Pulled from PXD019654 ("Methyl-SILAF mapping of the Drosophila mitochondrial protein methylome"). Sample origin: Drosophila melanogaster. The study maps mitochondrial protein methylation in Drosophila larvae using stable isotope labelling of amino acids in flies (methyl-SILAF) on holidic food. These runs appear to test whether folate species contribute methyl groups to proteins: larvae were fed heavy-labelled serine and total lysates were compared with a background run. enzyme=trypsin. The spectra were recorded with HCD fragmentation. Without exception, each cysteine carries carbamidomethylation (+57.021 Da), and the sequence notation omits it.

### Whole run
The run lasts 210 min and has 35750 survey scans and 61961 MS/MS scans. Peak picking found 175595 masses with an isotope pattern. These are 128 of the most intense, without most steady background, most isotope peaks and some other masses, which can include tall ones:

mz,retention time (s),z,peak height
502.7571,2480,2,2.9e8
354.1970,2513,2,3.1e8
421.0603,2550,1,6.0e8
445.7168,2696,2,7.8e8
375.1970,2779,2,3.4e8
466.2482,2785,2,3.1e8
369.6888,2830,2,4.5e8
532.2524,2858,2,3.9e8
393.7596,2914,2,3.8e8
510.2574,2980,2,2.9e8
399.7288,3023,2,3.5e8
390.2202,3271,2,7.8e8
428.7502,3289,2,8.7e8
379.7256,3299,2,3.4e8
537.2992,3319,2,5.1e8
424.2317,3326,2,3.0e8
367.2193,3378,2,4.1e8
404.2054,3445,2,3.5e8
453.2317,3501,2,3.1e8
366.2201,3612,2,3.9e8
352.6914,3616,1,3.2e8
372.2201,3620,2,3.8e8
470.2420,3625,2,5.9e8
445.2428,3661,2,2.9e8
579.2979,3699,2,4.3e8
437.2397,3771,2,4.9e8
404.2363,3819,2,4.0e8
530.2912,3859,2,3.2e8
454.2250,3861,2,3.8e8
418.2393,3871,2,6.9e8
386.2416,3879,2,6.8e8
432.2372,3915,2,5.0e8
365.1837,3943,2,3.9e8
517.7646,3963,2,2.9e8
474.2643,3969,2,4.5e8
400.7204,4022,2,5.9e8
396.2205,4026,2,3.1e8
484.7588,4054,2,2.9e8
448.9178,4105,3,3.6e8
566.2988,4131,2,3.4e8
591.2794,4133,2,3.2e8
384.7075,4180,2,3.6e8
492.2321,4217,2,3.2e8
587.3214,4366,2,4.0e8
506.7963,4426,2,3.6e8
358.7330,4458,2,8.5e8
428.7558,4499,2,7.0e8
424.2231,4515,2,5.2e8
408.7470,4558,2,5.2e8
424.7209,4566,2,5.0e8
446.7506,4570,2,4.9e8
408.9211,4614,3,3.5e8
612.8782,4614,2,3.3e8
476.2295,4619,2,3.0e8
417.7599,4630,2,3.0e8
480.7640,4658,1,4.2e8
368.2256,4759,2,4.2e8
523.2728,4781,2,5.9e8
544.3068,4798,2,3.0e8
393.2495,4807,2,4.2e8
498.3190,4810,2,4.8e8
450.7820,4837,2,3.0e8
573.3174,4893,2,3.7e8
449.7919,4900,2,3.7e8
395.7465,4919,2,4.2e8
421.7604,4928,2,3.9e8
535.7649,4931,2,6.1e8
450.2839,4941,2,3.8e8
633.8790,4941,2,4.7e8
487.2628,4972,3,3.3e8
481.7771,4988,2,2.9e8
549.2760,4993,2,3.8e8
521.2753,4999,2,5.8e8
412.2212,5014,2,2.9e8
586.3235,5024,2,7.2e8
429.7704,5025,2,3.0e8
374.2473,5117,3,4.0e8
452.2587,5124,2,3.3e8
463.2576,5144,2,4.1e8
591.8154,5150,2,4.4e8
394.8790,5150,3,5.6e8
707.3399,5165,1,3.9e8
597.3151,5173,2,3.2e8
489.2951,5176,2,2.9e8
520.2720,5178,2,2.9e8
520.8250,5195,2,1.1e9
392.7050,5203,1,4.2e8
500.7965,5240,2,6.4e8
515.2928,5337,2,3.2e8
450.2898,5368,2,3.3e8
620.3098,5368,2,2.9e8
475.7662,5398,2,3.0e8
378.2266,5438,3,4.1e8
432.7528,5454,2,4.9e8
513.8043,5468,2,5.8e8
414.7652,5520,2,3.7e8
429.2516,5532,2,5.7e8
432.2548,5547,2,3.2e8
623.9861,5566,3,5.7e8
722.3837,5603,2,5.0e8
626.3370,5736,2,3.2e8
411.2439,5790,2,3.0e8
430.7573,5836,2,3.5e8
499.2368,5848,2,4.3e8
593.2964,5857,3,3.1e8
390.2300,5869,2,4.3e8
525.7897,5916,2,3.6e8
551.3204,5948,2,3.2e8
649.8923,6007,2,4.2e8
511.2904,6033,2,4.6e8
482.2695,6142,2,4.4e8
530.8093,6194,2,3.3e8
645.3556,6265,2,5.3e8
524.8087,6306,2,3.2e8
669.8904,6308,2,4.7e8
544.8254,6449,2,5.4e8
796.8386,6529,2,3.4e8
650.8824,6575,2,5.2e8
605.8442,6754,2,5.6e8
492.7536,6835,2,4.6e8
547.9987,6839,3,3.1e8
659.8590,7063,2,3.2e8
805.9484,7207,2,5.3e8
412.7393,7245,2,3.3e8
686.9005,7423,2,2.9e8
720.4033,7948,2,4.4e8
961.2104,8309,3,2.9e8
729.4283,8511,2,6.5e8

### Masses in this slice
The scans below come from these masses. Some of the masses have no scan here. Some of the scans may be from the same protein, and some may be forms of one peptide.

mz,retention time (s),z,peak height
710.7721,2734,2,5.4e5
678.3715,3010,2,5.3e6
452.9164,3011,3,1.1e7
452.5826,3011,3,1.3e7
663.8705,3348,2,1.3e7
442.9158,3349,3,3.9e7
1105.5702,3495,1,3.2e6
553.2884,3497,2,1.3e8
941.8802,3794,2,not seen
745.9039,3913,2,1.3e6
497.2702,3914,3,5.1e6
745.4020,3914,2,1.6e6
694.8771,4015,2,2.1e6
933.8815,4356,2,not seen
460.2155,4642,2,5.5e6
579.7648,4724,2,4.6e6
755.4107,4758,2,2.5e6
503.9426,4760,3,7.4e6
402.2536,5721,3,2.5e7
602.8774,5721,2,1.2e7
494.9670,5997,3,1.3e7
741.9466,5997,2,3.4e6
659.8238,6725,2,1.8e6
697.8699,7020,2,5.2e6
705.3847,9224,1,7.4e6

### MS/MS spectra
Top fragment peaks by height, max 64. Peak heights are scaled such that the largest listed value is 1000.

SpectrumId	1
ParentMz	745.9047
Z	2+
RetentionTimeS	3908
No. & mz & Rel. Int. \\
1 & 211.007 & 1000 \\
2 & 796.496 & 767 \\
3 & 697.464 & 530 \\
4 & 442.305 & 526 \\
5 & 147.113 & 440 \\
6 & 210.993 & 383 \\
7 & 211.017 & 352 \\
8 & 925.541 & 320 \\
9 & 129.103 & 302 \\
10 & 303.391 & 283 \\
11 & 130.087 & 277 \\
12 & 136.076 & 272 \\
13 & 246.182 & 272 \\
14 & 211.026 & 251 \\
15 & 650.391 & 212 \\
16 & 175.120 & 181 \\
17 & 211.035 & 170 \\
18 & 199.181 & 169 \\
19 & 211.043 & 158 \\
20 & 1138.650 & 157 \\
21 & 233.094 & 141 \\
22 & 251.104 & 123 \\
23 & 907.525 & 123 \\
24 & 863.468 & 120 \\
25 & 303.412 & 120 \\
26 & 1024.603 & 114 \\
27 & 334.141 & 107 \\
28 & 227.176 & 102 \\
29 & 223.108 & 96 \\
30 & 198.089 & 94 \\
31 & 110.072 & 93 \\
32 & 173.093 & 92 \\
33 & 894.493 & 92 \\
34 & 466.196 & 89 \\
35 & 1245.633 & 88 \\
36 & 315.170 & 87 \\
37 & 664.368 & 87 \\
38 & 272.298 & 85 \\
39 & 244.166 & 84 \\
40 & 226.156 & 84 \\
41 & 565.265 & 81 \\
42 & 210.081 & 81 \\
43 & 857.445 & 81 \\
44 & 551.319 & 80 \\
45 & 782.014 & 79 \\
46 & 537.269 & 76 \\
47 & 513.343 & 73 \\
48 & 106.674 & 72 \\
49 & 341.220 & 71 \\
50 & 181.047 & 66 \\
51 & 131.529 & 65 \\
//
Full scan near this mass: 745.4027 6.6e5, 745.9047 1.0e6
Identified fragments: 147.113 is y1 +K, 246.182 is y2 +V, 442.305 is y4 +PV, 796.496 is y7 +PKE, 925.541 is y8 +E, 1024.603 is y9 +V, 1138.650 is y10 +N, 251.104 is b2 +YS, 466.196 is b4 +TN, 565.265 is b5 +V, 129.103 is y1-H2O, 130.087 is y1-NH3, 341.220 is y6-H2O^2, 907.525 is y8-H2O, 233.094 is b2-H2O, 334.141 is b3-H2O, 223.108 is a2, 537.269 is a5, 226.156 is int PK, 315.170 is int TNV, 551.319 is int PKEPV, 650.391 is int PKEPVV, 136.076 is imm(Y)
Possible peptides: {"YSTNVEPKEPVVK at M+1": 0.99}
Source protein: (S)-3-amino-2-methylpropionate transaminase (Gabat, Q8MYV0)

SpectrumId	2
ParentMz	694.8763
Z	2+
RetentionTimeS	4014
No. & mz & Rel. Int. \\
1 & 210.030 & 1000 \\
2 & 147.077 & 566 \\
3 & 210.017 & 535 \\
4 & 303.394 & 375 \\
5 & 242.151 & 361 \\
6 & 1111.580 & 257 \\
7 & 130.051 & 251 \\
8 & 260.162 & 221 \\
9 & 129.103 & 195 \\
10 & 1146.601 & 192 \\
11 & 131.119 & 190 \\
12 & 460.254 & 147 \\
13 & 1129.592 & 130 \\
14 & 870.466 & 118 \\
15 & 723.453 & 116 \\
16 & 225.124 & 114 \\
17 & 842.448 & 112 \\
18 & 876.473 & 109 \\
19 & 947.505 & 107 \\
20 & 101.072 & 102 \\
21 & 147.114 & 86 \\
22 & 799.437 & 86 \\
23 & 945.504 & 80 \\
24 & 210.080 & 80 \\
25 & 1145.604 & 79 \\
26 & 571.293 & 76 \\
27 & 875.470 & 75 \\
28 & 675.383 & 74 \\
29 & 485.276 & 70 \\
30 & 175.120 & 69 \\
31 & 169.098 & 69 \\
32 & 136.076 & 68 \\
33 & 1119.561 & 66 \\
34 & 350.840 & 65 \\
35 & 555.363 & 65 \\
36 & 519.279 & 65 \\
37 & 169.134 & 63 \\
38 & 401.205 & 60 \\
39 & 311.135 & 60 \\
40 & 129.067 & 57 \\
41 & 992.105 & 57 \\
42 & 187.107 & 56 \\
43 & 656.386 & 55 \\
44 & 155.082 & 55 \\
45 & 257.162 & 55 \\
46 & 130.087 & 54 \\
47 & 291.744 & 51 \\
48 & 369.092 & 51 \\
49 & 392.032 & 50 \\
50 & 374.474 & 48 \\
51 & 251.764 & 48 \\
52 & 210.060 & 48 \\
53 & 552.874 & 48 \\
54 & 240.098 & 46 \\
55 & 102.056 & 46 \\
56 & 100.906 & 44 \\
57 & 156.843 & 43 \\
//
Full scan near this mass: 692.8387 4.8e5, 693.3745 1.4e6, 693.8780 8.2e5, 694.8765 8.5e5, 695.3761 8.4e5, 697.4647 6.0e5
Identified fragments: 147.077 is y1 +Q, 260.162 is y2 +I, 519.279 is y5 +TGT, 257.162 is b2 +KQ, 485.276 is b4 +LD, 799.437 is b7 +SVQ, 870.466 is b8 +A, 1129.592 is b11 +TGT, 129.067 is y1-H2O, 130.051 is y1-NH3, 242.151 is y2-H2O, 401.205 is y4-NH3, 1111.580 is b11-H2O, 101.072 is imm(Q)
Possible peptides: {"KQLDSVQATGTIQ": 0.99}
Source protein: (S)-3-amino-2-methylpropionate transaminase (Gabat, Q8MYV0)

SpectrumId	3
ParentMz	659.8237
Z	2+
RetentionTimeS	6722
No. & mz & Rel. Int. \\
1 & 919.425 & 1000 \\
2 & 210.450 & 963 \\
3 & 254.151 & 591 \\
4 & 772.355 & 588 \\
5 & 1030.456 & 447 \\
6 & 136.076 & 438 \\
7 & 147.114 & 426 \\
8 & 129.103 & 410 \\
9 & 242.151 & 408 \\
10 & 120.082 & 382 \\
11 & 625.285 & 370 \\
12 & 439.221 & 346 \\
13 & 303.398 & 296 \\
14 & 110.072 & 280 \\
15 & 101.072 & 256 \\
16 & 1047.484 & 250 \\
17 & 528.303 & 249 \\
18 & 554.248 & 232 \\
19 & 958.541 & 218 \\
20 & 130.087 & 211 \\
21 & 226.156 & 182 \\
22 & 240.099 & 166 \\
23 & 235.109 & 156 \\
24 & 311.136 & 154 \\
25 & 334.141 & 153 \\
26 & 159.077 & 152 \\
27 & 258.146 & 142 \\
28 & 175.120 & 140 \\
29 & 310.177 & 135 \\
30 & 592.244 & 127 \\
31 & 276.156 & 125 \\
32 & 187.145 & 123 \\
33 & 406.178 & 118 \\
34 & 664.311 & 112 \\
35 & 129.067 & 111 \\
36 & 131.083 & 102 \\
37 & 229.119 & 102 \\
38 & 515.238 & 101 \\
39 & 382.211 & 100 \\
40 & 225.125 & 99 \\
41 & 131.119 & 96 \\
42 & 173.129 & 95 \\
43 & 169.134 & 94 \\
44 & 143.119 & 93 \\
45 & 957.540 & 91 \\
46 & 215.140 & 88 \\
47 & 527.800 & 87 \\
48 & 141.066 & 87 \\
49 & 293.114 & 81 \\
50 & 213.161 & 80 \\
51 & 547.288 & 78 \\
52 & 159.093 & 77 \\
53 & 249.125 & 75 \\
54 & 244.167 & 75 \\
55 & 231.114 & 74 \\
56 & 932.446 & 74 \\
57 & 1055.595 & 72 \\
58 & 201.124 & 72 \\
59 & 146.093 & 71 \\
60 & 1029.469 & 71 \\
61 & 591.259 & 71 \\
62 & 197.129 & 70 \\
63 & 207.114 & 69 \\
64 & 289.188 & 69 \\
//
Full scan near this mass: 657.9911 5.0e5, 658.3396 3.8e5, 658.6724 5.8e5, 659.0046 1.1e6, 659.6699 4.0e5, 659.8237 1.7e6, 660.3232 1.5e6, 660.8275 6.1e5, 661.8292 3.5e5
Identified fragments: 147.114 is y1 +K, 276.156 is y2 +E, 439.221 is y3 +Y, 554.248 is y4 +D, 625.285 is y5 +A, 772.355 is y6 +F, 919.425 is y7 +F, 1047.484 is y8 +Q, 159.077 is b2 +GT, 547.288 is b5 +IQF, 129.103 is y1-H2O, 130.087 is y1-NH3, 258.146 is y2-H2O, 1029.469 is y8-H2O, 1030.456 is y8-NH3, 515.238 is y8-H2O^2, 141.066 is b2-H2O, 254.151 is b3-H2O, 382.211 is b4-H2O, 131.083 is a2, 244.167 is a3, 187.145 is int TI-CO, 197.129 is int TI-H2O, 215.140 is int TI, 242.151 is int IQ, 293.114 is int YE, 334.141 is int FAD, 101.072 is imm(Q), 120.082 is imm(F), 136.076 is imm(Y)
Possible peptides: {"GTIQFFADYEK": 0.99}
Source protein: (S)-3-amino-2-methylpropionate transaminase (Gabat, Q8MYV0)

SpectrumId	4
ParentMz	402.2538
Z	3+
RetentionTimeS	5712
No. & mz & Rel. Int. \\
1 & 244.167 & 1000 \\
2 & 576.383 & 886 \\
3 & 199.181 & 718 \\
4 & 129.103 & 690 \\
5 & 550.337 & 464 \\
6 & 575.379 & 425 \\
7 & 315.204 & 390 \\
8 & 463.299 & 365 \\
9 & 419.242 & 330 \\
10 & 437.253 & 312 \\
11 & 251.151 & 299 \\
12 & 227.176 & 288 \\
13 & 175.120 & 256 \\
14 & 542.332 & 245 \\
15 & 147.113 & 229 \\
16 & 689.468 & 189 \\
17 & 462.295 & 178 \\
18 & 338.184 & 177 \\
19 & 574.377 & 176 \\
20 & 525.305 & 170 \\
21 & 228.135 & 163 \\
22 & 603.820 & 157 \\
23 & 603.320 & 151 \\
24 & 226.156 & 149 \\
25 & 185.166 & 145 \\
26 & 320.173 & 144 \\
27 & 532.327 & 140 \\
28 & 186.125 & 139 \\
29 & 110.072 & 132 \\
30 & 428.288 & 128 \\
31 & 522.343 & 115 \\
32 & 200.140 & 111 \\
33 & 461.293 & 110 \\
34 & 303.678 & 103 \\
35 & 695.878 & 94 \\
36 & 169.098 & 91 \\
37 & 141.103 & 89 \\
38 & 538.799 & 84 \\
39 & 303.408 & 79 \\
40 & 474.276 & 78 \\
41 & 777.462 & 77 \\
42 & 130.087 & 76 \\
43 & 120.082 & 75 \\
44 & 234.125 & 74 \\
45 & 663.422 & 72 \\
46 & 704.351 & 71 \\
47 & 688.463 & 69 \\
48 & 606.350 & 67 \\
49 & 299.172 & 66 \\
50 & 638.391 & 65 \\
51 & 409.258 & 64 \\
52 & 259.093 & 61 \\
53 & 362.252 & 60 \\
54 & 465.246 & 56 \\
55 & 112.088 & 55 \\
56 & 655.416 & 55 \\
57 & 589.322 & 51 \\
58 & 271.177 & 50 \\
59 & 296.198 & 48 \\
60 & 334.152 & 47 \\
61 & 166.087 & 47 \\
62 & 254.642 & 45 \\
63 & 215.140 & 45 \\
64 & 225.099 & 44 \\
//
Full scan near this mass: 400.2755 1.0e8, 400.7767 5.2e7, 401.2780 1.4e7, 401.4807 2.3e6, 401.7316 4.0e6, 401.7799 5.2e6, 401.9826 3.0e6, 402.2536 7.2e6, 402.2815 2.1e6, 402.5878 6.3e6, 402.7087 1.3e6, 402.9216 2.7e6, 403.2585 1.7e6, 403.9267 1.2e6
Identified fragments: 147.113 is y1 +K, 244.167 is y2 +P, 315.204 is y3 +A, 428.288 is y4 +I, 542.332 is y5 +N, 655.416 is y6 +L, 251.151 is b2 +LH, 338.184 is b3 +S, 437.253 is b4 +V, 550.337 is b5 +L, 663.422 is b6 +L, 777.462 is b7 +N, 129.103 is y1-H2O, 130.087 is y1-NH3, 226.156 is y2-H2O, 525.305 is y5-NH3, 638.391 is y6-NH3, 320.173 is b3-H2O, 419.242 is b4-H2O, 532.327 is b5-H2O, 409.258 is a4, 522.343 is a5, 299.172 is int NIA, 110.072 is imm(H)
Possible peptides: {"LHSVLLNIAPK": 0.99}
Source protein: (S)-3-amino-2-methylpropionate transaminase (Gabat, Q8MYV0)

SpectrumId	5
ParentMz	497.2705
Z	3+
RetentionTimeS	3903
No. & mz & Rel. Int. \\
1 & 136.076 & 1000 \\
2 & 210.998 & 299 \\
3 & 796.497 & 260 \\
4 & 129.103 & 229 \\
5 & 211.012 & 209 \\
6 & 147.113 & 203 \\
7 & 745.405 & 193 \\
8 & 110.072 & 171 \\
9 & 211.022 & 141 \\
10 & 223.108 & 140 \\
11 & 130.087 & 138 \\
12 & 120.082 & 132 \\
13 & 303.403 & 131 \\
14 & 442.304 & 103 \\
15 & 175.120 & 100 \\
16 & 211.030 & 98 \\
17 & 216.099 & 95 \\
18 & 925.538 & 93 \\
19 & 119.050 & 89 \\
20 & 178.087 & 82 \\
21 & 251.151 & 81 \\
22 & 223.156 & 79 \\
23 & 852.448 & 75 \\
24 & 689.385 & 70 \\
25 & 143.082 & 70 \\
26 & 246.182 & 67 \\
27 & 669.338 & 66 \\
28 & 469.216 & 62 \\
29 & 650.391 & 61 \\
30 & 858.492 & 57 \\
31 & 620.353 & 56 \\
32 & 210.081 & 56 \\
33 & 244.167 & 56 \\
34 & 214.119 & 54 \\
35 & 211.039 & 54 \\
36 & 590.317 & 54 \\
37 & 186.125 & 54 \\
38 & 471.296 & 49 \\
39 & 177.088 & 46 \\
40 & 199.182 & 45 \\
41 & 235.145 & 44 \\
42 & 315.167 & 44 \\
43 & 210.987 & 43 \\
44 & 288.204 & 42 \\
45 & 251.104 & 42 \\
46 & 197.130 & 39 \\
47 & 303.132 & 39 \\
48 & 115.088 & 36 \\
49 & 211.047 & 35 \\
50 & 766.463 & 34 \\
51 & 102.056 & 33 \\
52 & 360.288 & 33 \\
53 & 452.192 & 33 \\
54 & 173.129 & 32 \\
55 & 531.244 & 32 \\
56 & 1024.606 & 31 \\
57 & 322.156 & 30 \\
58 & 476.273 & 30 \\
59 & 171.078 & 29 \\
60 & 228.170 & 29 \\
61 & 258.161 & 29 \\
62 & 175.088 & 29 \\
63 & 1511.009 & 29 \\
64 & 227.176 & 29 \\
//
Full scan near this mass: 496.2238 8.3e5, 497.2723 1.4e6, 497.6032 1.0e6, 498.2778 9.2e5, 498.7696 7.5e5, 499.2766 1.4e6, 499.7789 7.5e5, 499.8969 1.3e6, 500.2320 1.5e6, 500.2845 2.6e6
Identified fragments: 147.113 is y1 +K, 246.182 is y2 +V, 173.129 is y3^2 +V, 442.304 is y4 +P, 796.497 is y7 +PKE, 925.538 is y8 +E, 1024.606 is y9 +V, 620.353 is y11^2 +TN, 251.104 is b2 +YS, 129.103 is y1-H2O, 130.087 is y1-NH3, 228.170 is y2-H2O, 223.108 is a2, 745.405 is parent^2, 303.132 is int STN, 315.167 is int TNV, 650.391 is int PKEPVV, 102.056 is imm(E), 136.076 is imm(Y)
Possible peptides: {"YSTNVEPKEPVVK": 0.99}
Source protein: (S)-3-amino-2-methylpropionate transaminase (Gabat, Q8MYV0)

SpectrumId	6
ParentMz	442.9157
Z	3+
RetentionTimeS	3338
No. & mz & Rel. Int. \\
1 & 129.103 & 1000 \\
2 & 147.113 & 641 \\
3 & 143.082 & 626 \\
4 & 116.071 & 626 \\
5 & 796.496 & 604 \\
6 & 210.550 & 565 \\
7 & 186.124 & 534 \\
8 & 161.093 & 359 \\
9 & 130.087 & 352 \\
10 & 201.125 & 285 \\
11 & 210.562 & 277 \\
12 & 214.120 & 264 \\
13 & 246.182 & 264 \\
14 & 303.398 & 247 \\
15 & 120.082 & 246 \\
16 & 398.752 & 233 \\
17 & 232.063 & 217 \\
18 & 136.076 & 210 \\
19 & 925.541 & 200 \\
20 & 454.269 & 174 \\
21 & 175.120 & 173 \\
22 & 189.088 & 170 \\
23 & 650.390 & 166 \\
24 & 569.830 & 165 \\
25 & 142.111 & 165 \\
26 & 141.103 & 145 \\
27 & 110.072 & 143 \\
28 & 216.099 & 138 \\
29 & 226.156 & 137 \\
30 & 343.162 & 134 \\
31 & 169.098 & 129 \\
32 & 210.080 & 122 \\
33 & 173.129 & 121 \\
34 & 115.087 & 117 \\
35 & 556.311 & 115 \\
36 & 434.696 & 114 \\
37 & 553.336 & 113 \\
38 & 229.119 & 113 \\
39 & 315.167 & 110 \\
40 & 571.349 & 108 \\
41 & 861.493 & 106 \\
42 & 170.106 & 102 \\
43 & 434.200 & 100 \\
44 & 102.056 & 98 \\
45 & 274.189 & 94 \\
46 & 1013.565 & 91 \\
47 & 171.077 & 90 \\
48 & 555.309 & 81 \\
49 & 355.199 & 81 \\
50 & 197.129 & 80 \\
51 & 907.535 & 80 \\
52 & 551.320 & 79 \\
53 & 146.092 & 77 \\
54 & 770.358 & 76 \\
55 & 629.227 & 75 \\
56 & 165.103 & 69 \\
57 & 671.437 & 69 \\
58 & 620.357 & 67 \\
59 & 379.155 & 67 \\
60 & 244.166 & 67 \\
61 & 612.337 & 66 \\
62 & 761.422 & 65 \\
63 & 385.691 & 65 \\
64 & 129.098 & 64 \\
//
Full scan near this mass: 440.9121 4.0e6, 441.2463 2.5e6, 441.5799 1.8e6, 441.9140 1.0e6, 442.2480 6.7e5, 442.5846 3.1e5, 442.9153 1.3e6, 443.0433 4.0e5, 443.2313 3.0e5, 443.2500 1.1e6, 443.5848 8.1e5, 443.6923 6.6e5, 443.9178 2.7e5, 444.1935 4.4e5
Compared with scan 5, the neutral mass is about 163.06 Da lighter. Shared peaks include that scan's y1, y2, y3^2, y7, y8 and y11^2.
Identified fragments: 147.113 is y1 +K, 246.182 is y2 +V, 173.129 is y3^2 +V, 571.349 is y5 +EP, 796.496 is y7 +PK, 398.752 is y7^2, 925.541 is y8 +E, 569.830 is y10^2 +NV, 620.357 is y11^2 +T, 189.088 is b2 +ST, 129.103 is y1-H2O, 130.087 is y1-NH3, 553.336 is y5-H2O, 907.535 is y8-H2O, 454.269 is y8-H2O^2, 171.077 is b2-H2O, 161.093 is a2, 315.167 is int TNV, 343.162 is int NVE, 355.199 is int EPK, 551.320 is int PKEPV, 650.390 is int PKEPVV, 102.056 is imm(E)
Possible peptides: {"STNVEPKEPVVK": 0.99}
Source protein: (S)-3-amino-2-methylpropionate transaminase (Gabat, Q8MYV0)

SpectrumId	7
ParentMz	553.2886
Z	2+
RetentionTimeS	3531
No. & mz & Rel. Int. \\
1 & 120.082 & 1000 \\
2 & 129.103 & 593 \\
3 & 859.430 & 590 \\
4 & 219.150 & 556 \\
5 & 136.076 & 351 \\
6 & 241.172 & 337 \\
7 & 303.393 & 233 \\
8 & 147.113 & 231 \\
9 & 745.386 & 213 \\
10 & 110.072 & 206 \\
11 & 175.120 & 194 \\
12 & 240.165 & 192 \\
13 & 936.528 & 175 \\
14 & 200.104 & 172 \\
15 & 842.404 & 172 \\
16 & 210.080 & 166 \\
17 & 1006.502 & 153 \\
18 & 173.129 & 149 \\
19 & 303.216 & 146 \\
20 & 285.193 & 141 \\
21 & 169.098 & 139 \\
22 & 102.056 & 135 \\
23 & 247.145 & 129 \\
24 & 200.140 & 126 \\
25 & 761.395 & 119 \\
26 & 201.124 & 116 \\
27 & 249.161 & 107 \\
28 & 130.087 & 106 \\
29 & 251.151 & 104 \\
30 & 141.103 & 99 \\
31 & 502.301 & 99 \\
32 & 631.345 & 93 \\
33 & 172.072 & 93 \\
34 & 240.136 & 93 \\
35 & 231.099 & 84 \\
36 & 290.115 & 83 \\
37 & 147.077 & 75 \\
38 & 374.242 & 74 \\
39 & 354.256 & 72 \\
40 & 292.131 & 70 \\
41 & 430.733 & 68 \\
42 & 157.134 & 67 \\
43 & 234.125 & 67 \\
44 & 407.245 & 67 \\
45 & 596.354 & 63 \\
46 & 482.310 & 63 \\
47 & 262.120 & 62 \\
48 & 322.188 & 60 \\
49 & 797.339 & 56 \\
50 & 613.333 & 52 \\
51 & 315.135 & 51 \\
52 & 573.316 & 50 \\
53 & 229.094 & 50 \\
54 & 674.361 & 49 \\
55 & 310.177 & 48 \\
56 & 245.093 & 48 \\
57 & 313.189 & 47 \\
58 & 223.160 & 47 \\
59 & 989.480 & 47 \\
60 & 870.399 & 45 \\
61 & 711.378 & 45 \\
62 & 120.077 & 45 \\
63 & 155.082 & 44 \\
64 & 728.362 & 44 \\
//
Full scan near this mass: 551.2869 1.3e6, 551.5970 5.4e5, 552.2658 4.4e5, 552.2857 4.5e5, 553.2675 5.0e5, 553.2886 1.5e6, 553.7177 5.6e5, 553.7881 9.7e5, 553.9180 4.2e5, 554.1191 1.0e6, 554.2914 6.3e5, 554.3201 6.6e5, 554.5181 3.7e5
Identified fragments: 147.113 is y1 +K, 374.242 is y3 +NL, 502.301 is y4 +Q, 631.345 is y5 +E, 745.386 is y6 +N, 859.430 is y7 +N, 1006.502 is y8 +F, 247.145 is b2 +VF, 129.103 is y1-H2O, 130.087 is y1-NH3, 613.333 is y5-H2O, 728.362 is y6-NH3, 842.404 is y7-NH3, 989.480 is y8-NH3, 219.150 is a2, 102.056 is imm(E), 120.082 is imm(F)
Possible peptides: {"VFNNEQNLK": 0.99}
Source protein: a variant or close relative of (S)-3-amino-2-methylpropionate transaminase (Gabat, Q8MYV0)

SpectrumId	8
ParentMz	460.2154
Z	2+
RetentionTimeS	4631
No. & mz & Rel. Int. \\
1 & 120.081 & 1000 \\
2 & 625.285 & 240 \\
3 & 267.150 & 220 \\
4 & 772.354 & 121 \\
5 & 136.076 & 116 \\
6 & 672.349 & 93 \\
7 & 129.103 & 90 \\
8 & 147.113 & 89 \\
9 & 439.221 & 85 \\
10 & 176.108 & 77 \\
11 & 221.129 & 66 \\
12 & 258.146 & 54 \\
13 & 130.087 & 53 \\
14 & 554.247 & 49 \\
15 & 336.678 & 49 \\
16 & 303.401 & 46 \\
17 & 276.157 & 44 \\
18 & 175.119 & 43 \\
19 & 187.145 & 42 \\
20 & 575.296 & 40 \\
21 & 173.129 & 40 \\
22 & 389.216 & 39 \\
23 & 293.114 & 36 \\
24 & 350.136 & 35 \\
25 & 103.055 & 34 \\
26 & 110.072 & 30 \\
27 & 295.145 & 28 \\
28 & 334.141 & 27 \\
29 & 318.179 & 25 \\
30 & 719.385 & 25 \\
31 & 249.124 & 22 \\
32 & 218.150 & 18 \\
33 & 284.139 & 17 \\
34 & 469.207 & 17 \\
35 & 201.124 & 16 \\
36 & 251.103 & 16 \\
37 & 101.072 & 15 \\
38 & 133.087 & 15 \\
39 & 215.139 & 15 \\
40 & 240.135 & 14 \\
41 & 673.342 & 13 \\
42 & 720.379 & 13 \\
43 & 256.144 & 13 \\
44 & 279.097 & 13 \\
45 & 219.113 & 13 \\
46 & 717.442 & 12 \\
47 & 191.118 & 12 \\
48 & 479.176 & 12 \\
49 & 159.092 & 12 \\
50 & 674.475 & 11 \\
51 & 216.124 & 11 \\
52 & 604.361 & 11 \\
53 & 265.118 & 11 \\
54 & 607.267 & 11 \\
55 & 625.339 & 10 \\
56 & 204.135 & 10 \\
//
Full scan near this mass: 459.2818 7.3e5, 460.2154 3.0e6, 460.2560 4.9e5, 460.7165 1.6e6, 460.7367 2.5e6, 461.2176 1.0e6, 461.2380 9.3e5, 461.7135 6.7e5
Against scan 3, the neutral mass is about 399.22 Da lighter. Shared peaks include that scan's y1, y2, y3, y4, y5 and y6.
Identified fragments: 147.113 is y1 +K, 276.157 is y2 +E, 439.221 is y3 +Y, 554.247 is y4 +D, 625.285 is y5 +A, 772.354 is y6 +F, 295.145 is b2 +FF, 129.103 is y1-H2O, 130.087 is y1-NH3, 258.146 is y2-H2O, 267.150 is a2, 191.118 is int FA-CO, 219.113 is int FA, 251.103 is int DY-CO, 265.118 is int YE-CO, 279.097 is int DY, 293.114 is int YE, 334.141 is int FAD, 350.136 is int ADY, 479.176 is int ADYE, 120.081 is imm(F), 136.076 is imm(Y)
Possible peptides: {"FFADYEK": 0.99}
Source protein: (S)-3-amino-2-methylpropionate transaminase (Gabat, Q8MYV0)

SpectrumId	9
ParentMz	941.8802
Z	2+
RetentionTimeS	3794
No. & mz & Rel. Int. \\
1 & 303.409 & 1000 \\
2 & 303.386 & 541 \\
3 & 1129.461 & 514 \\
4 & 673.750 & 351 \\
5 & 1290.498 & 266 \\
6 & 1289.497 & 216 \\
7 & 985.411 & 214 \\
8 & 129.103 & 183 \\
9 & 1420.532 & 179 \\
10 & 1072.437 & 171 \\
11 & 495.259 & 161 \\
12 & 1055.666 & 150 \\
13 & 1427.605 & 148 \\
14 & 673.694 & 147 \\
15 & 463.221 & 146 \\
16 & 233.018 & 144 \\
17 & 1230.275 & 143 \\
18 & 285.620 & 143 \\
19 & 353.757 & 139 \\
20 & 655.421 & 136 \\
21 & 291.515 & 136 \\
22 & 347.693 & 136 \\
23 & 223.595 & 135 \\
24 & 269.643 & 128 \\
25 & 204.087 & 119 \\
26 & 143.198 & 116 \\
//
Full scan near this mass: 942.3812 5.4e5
Identified fragments: 495.259 is y4, 985.411 is y8, 1072.437 is y9 +S, 1129.461 is y10 +G, 1289.497 is y11 +C, 1420.532 is y12 +M, 463.221 is b4, 129.103 is y1-H2O, 1290.498 is y11 iso1
Possible peptides: {"ITTM[+15.9949]MCGSCSNENAYK": 0.90}
Source protein: (S)-3-amino-2-methylpropionate transaminase (Gabat, Q8MYV0)

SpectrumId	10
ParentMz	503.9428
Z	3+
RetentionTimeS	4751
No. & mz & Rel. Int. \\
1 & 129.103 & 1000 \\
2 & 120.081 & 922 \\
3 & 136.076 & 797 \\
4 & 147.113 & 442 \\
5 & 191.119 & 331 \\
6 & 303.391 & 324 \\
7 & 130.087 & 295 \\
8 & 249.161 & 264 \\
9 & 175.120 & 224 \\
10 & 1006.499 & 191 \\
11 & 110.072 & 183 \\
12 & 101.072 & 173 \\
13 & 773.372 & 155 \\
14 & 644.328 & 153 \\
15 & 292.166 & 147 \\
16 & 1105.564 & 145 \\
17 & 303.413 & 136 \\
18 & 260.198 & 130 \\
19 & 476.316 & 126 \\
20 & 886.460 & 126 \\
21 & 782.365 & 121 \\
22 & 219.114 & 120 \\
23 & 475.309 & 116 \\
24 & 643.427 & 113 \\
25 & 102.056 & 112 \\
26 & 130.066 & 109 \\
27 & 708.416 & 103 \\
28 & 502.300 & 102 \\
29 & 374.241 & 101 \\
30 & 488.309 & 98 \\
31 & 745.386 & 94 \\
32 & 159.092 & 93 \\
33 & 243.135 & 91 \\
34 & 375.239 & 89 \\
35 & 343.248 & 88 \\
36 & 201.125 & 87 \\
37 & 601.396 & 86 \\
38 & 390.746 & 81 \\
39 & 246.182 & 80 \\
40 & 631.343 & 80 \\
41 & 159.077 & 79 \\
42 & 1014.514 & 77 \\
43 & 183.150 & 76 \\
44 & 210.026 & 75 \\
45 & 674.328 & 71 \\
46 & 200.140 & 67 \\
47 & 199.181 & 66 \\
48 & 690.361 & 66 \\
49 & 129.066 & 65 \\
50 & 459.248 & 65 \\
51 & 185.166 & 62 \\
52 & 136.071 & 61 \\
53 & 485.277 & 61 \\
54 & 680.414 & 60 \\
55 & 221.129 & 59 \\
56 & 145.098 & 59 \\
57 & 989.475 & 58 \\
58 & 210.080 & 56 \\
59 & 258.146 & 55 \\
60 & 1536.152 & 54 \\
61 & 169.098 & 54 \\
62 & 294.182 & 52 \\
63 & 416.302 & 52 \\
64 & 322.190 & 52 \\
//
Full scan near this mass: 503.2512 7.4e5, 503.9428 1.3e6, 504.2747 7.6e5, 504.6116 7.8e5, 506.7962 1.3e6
Relative to scan 7, the neutral mass is about 404.24 Da heavier. The peaks in common include that scan's y1, y3, y4, y5, y6 and y8.
Identified fragments: 147.113 is y1 +K, 260.198 is y2 +L, 374.241 is y3 +N, 502.300 is y4 +Q, 631.343 is y5 +E, 745.386 is y6 +N, 1006.499 is y8 +FN, 1105.564 is y9 +V, 129.103 is y1-H2O, 130.087 is y1-NH3, 485.277 is y4-NH3, 989.475 is y8-NH3, 249.161 is a2, 375.239 is int KVF, 101.072 is imm(Q), 102.056 is imm(E), 120.081 is imm(F), 136.076 is imm(Y)
Possible peptides: {"LYKVFNNEQNLK": 0.99}
Source protein: a variant or close relative of (S)-3-amino-2-methylpropionate transaminase (Gabat, Q8MYV0)

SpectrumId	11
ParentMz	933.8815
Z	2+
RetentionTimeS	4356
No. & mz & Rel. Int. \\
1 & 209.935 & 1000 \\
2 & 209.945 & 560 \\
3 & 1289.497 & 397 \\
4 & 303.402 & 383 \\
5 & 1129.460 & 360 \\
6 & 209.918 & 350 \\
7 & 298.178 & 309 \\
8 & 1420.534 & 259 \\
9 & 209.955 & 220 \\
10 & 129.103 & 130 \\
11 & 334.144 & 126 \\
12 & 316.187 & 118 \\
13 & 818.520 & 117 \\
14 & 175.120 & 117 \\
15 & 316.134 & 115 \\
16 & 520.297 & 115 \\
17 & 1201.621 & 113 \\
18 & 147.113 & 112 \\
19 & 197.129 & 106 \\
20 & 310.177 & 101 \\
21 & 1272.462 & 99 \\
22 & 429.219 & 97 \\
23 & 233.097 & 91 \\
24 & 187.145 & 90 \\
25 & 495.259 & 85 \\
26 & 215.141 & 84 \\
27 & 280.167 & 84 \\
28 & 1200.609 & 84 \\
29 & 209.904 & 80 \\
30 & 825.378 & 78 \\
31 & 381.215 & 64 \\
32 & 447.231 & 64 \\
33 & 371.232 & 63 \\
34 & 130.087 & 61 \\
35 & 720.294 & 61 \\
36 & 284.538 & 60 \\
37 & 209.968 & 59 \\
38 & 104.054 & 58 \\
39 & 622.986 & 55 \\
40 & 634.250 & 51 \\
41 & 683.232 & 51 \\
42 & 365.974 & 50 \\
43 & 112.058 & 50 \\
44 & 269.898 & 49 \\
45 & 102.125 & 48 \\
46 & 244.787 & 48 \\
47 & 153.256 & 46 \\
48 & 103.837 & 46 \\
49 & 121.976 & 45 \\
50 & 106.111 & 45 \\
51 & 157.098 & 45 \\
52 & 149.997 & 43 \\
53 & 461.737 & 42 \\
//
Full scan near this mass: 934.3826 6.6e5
Relative to scan 9, the neutral mass is about 16.00 Da lighter. The peaks in common include that scan's y4, y10, y11 and y12. Shifted by that mass: scan 9's b4 to 447.231.
Identified fragments: 147.113 is y1 +K, 310.177 is y2 +Y, 381.215 is y3 +A, 495.259 is y4 +N, 825.378 is y7 +SNE, 1129.460 is y10 +GSC, 1289.497 is y11 +C, 1420.534 is y12 +M, 215.141 is b2 +IT, 316.187 is b3 +T, 447.231 is b4 +M, 129.103 is y1-H2O, 130.087 is y1-NH3, 1272.462 is y11-NH3, 197.129 is b2-H2O, 298.178 is b3-H2O, 429.219 is b4-H2O, 720.294 is b6-H2O, 187.145 is a2, 316.134 is int TTM-H2O, 334.144 is int TTM, 104.054 is imm(M)
Possible peptides: {"ITTMMCGSCSNENAYK": 0.99}
Source protein: (S)-3-amino-2-methylpropionate transaminase (Gabat, Q8MYV0)

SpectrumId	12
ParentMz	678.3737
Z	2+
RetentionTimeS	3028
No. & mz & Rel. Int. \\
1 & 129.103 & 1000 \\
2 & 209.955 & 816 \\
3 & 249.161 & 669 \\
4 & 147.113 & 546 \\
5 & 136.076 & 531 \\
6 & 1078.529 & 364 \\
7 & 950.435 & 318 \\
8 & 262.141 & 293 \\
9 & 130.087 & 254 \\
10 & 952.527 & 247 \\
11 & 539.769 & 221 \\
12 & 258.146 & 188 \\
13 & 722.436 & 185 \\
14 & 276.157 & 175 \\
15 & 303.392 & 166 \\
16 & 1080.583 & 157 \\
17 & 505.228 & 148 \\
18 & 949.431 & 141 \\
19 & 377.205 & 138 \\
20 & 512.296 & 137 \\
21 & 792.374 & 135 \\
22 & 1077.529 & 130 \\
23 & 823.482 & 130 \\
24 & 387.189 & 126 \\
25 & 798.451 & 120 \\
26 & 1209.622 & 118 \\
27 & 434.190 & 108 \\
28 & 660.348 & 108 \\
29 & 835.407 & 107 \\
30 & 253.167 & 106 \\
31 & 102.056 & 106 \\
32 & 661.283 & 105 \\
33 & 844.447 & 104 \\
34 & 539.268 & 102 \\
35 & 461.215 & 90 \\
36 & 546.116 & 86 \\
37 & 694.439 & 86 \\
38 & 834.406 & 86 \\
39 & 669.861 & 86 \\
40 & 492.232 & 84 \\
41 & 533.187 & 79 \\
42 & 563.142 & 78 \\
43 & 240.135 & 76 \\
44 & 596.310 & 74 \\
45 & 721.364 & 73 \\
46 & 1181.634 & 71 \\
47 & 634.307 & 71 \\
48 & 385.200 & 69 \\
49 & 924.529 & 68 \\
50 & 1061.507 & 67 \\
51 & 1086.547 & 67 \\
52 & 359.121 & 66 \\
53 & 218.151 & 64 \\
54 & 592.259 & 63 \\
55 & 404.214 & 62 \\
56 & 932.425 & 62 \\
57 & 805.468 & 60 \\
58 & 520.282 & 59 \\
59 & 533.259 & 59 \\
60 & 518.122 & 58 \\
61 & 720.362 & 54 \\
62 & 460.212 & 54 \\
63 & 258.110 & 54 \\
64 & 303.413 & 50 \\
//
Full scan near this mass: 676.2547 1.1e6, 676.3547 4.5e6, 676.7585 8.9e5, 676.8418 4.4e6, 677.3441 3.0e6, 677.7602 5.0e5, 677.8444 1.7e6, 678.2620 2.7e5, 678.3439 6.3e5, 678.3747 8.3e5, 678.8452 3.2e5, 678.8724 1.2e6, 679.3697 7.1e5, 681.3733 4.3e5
Identified fragments: 147.113 is y1 +K, 276.157 is y2 +E, 404.214 is y3 +Q, 533.259 is y4 +E, 634.307 is y5 +T, 844.447 is y7 +PL, 1086.547 is y10 +GNA, 512.296 is b5, 722.436 is b7 +PL, 823.482 is b8 +T, 952.527 is b9 +E, 1080.583 is b10 +Q, 1209.622 is b11 +E, 129.103 is y1-H2O, 130.087 is y1-NH3, 258.146 is y2-H2O, 387.189 is y3-NH3, 253.167 is b2-NH3, 805.468 is b8-H2O, 596.310 is b11-H2O^2, 694.439 is a7, 924.529 is a9, 1181.634 is a11, 669.861 is parent-NH3^2, 102.056 is imm(E)
Possible peptides: {"LRGNAPLTEQEK": 0.99}
Source protein: (S)-3-amino-2-methylpropionate transaminase (Gabat, Q8MYV0)
Apparently also in the isolation window: YIKDNGGIDTEK/2 at m/z 676.84, with 377.205 is y3, 492.232 is y4, 520.282 is b4, 1077.529 is b10

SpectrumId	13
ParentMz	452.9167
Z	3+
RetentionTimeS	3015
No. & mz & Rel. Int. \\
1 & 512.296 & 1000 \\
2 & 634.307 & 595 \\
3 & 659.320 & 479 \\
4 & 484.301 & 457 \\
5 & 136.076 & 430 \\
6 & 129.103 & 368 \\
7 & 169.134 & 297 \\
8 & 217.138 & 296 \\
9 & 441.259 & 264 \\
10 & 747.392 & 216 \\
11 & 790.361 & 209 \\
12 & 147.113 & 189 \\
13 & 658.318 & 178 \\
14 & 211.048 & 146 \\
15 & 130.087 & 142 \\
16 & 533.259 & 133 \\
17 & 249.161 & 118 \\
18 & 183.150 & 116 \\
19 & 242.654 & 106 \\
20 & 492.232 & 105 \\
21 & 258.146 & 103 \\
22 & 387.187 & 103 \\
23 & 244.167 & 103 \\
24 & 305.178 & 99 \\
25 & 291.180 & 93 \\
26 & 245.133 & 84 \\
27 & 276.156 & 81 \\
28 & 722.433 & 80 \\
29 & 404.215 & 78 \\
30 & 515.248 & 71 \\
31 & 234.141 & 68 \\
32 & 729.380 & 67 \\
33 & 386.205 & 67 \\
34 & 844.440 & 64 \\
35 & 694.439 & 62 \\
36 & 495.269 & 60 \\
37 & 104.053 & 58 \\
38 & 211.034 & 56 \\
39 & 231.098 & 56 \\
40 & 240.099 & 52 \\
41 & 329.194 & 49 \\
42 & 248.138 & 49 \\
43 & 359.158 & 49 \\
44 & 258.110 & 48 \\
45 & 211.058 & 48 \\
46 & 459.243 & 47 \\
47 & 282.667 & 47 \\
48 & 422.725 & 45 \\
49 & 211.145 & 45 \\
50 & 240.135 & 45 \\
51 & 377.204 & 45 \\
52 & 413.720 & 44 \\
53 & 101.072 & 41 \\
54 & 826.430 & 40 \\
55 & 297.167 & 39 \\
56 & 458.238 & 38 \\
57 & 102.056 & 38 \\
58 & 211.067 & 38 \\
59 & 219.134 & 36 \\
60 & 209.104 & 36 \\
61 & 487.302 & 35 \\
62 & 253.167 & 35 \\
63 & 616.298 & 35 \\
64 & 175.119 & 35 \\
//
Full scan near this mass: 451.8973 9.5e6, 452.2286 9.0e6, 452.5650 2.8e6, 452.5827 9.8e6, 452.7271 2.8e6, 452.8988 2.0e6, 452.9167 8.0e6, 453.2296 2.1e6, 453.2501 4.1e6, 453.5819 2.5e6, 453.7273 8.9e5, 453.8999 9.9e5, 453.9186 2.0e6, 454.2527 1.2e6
Identified fragments: 147.113 is y1 +K, 276.156 is y2 +E, 404.215 is y3 +Q, 533.259 is y4 +E, 634.307 is y5 +T, 747.392 is y6 +L, 844.440 is y7 +P, 422.725 is y7^2, 441.259 is b4, 512.296 is b5 +A, 305.178 is b6^2 +P, 722.433 is b7 +L, 129.103 is y1-H2O, 130.087 is y1-NH3, 258.146 is y2-H2O, 386.205 is y3-H2O, 387.187 is y3-NH3, 515.248 is y4-H2O, 616.298 is y5-H2O, 729.380 is y6-H2O, 826.430 is y7-H2O, 413.720 is y7-H2O^2, 253.167 is b2-NH3, 495.269 is b5-NH3, 248.138 is b5-NH3^2, 484.301 is a5, 694.439 is a7, 183.150 is int PL-CO, 211.145 is int PL, 231.098 is int TE, 240.099 is int EQ-H2O, 258.110 is int EQ, 359.158 is int TEQ, 101.072 is imm(Q), 102.056 is imm(E)
Possible peptides: {"LRGNAPLTEQEK at M+1": 0.99}
Source protein: (S)-3-amino-2-methylpropionate transaminase (Gabat, Q8MYV0)

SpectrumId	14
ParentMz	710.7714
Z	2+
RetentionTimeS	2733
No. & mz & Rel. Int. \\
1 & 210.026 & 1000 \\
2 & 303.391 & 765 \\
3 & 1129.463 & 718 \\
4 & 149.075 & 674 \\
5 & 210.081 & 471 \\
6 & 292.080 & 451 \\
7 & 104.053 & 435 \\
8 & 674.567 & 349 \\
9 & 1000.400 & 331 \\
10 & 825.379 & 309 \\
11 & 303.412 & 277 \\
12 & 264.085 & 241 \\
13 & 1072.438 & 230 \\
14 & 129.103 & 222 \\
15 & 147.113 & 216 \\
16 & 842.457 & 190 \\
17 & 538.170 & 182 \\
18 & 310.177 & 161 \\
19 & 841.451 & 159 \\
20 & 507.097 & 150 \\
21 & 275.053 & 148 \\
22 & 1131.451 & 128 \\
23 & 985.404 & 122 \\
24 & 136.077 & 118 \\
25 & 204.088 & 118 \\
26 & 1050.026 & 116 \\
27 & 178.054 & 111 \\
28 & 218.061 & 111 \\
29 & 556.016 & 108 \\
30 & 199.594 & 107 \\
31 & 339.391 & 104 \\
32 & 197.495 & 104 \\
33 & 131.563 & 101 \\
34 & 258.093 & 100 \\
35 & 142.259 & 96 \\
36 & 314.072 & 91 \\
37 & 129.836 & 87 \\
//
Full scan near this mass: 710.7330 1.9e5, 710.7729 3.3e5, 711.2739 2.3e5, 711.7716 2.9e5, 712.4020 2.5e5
Against scan 11, the neutral mass is about 446.22 Da lighter. Recurring here: scan 11's y1, y2, y7 and y10.
Identified fragments: 147.113 is y1 +K, 310.177 is y2 +Y, 825.379 is y7, 985.404 is y8 +C, 1072.438 is y9 +S, 1129.463 is y10 +G, 292.080 is b2 +MC, 129.103 is y1-H2O, 264.085 is a2, 104.053 is imm(M), 136.077 is imm(Y)
Possible peptides: {"MCGSCSNENAYK": 0.99}
Source protein: (S)-3-amino-2-methylpropionate transaminase (Gabat, Q8MYV0)

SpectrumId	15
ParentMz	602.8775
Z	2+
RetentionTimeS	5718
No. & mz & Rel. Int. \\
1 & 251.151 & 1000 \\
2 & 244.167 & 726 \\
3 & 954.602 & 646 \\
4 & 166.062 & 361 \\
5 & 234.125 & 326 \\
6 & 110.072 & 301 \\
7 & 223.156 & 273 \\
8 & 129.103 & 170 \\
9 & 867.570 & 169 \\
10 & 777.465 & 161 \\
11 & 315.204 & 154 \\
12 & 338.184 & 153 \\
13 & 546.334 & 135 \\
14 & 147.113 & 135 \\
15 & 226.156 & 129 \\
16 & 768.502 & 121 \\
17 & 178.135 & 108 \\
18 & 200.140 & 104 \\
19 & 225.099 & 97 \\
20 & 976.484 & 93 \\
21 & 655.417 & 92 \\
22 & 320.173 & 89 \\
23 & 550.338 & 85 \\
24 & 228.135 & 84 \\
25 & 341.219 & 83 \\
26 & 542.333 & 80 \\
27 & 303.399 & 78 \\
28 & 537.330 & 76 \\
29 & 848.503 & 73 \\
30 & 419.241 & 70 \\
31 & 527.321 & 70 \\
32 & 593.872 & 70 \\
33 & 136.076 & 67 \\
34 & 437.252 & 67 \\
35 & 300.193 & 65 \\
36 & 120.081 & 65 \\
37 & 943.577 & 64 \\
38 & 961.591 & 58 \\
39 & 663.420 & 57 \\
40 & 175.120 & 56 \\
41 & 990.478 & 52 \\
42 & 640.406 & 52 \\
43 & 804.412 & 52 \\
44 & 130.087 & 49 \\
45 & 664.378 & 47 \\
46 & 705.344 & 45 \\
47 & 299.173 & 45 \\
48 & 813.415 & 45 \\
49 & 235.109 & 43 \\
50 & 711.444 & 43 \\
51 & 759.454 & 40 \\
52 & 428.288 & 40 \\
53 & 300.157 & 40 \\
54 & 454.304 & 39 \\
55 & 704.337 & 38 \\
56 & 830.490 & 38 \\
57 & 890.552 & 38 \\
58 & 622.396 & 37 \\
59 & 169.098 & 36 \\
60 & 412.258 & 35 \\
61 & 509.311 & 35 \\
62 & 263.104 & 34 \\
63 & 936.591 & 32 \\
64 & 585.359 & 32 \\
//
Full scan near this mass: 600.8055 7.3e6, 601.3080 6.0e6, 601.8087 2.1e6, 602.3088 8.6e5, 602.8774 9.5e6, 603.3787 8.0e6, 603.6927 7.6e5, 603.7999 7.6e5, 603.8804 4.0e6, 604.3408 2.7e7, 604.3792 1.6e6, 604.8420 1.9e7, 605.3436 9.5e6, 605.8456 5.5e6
The same neutral mass as scan 4, at another charge and at about the same time. Recurring here: scan 4's b6, b7, y1, y2, y3, y4, y5 and y6.
Identified fragments: 147.113 is y1 +K, 244.167 is y2 +P, 315.204 is y3 +A, 428.288 is y4 +I, 542.333 is y5 +N, 655.417 is y6 +L, 768.502 is y7 +L, 867.570 is y8 +V, 954.602 is y9 +S, 546.334 is y10^2 +H, 251.151 is b2 +LH, 338.184 is b3 +S, 437.252 is b4 +V, 550.338 is b5 +L, 663.420 is b6 +L, 777.465 is b7 +N, 890.552 is b8 +I, 961.591 is b9 +A, 129.103 is y1-H2O, 130.087 is y1-NH3, 226.156 is y2-H2O, 936.591 is y9-H2O, 537.330 is y10-H2O^2, 320.173 is b3-H2O, 419.241 is b4-H2O, 759.454 is b7-H2O, 943.577 is b9-H2O, 223.156 is a2, 593.872 is parent-H2O^2, 169.098 is int AP, 200.140 is int LN-CO, 225.099 is int HS, 228.135 is int LN, 299.173 is int NIA, 300.193 is int SVL, 341.219 is int LLN, 412.258 is int LNIA, 454.304 is int LLNI, 110.072 is imm(H)
Possible peptides: {"LHSVLLNIAPK": 0.99}
Source protein: (S)-3-amino-2-methylpropionate transaminase (Gabat, Q8MYV0)

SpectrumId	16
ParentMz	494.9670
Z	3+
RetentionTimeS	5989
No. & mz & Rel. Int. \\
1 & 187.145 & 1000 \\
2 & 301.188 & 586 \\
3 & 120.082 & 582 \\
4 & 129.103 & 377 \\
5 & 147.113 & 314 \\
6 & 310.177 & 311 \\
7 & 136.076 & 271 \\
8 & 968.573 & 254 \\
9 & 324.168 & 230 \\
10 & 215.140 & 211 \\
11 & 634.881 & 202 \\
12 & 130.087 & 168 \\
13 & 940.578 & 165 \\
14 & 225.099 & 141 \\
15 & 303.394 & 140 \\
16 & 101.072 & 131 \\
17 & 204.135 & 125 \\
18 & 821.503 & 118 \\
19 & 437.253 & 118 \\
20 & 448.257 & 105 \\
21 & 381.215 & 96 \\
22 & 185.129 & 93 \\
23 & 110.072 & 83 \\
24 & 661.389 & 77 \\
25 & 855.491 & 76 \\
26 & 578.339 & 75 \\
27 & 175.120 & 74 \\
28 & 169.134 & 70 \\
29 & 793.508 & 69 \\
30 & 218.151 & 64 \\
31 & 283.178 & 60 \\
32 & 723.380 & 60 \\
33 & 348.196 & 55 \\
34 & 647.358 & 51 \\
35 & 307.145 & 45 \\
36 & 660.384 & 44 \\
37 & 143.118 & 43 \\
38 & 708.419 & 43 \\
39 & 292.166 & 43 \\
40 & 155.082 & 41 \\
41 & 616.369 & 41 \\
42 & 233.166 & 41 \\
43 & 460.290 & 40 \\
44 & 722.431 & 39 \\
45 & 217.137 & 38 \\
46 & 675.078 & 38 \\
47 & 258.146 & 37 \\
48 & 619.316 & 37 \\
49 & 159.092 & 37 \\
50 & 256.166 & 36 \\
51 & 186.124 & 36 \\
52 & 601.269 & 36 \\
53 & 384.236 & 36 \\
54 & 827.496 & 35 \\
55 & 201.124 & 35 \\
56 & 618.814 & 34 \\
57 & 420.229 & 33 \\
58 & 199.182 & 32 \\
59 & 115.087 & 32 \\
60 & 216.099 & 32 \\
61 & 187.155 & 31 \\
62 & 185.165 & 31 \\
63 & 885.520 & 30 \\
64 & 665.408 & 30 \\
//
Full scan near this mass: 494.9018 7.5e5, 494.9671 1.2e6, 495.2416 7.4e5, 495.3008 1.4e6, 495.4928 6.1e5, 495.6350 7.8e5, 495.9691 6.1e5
Identified fragments: 147.113 is y1 +K, 204.135 is y2 +G, 301.188 is y3 +P, 448.257 is y4 +F, 885.520 is y9, 578.339 is y11^2 +NR, 634.881 is y12^2 +I, 215.140 is b2 +TL, 129.103 is y1-H2O, 130.087 is y1-NH3, 186.124 is y2-H2O, 283.178 is y3-H2O, 660.384 is b13-NH3^2, 187.145 is a2, 155.082 is int PG, 185.129 is int AL, 384.236 is int INR, 120.082 is imm(F)
Possible peptides: {"TLINRPALGVFPGK": 0.99}
Source protein: (S)-3-amino-2-methylpropionate transaminase (Gabat, Q8MYV0)

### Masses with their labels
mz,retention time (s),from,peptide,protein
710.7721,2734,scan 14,MCGSCSNENAYK,Gabat
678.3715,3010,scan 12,LRGNAPLTEQEK,Gabat
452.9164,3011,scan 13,LRGNAPLTEQEK at M+1,Gabat
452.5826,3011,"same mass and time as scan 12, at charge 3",LRGNAPLTEQEK,Gabat
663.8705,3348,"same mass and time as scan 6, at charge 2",STNVEPKEPVVK,Gabat
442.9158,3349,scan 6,STNVEPKEPVVK,Gabat
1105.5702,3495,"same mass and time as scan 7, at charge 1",VFNNEQNLK,a variant or close relative of Gabat
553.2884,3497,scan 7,VFNNEQNLK,a variant or close relative of Gabat
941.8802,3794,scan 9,ITTM[+15.9949]MCGSCSNENAYK,Gabat
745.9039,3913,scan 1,YSTNVEPKEPVVK at M+1,Gabat
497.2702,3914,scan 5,YSTNVEPKEPVVK,Gabat
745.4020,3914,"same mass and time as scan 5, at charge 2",YSTNVEPKEPVVK,Gabat
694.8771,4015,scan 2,KQLDSVQATGTIQ,Gabat
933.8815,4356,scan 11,ITTMMCGSCSNENAYK,Gabat
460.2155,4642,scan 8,FFADYEK,Gabat
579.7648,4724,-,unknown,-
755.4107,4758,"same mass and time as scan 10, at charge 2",LYKVFNNEQNLK,a variant or close relative of Gabat
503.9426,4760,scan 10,LYKVFNNEQNLK,a variant or close relative of Gabat
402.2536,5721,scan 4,LHSVLLNIAPK,Gabat
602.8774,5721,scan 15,LHSVLLNIAPK,Gabat
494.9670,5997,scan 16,TLINRPALGVFPGK,Gabat
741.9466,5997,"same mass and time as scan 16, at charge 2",TLINRPALGVFPGK,Gabat
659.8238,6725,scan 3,GTIQFFADYEK,Gabat
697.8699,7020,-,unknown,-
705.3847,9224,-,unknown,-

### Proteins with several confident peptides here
- Scans 1, 2, 3, 4, 5, 6, 7, 8, 9, 10, 11, 12, 13, 14, 15 and 16: 12 peptides of (S)-3-amino-2-methylpropionate transaminase (Gabat, Q8MYV0) or of its close relatives.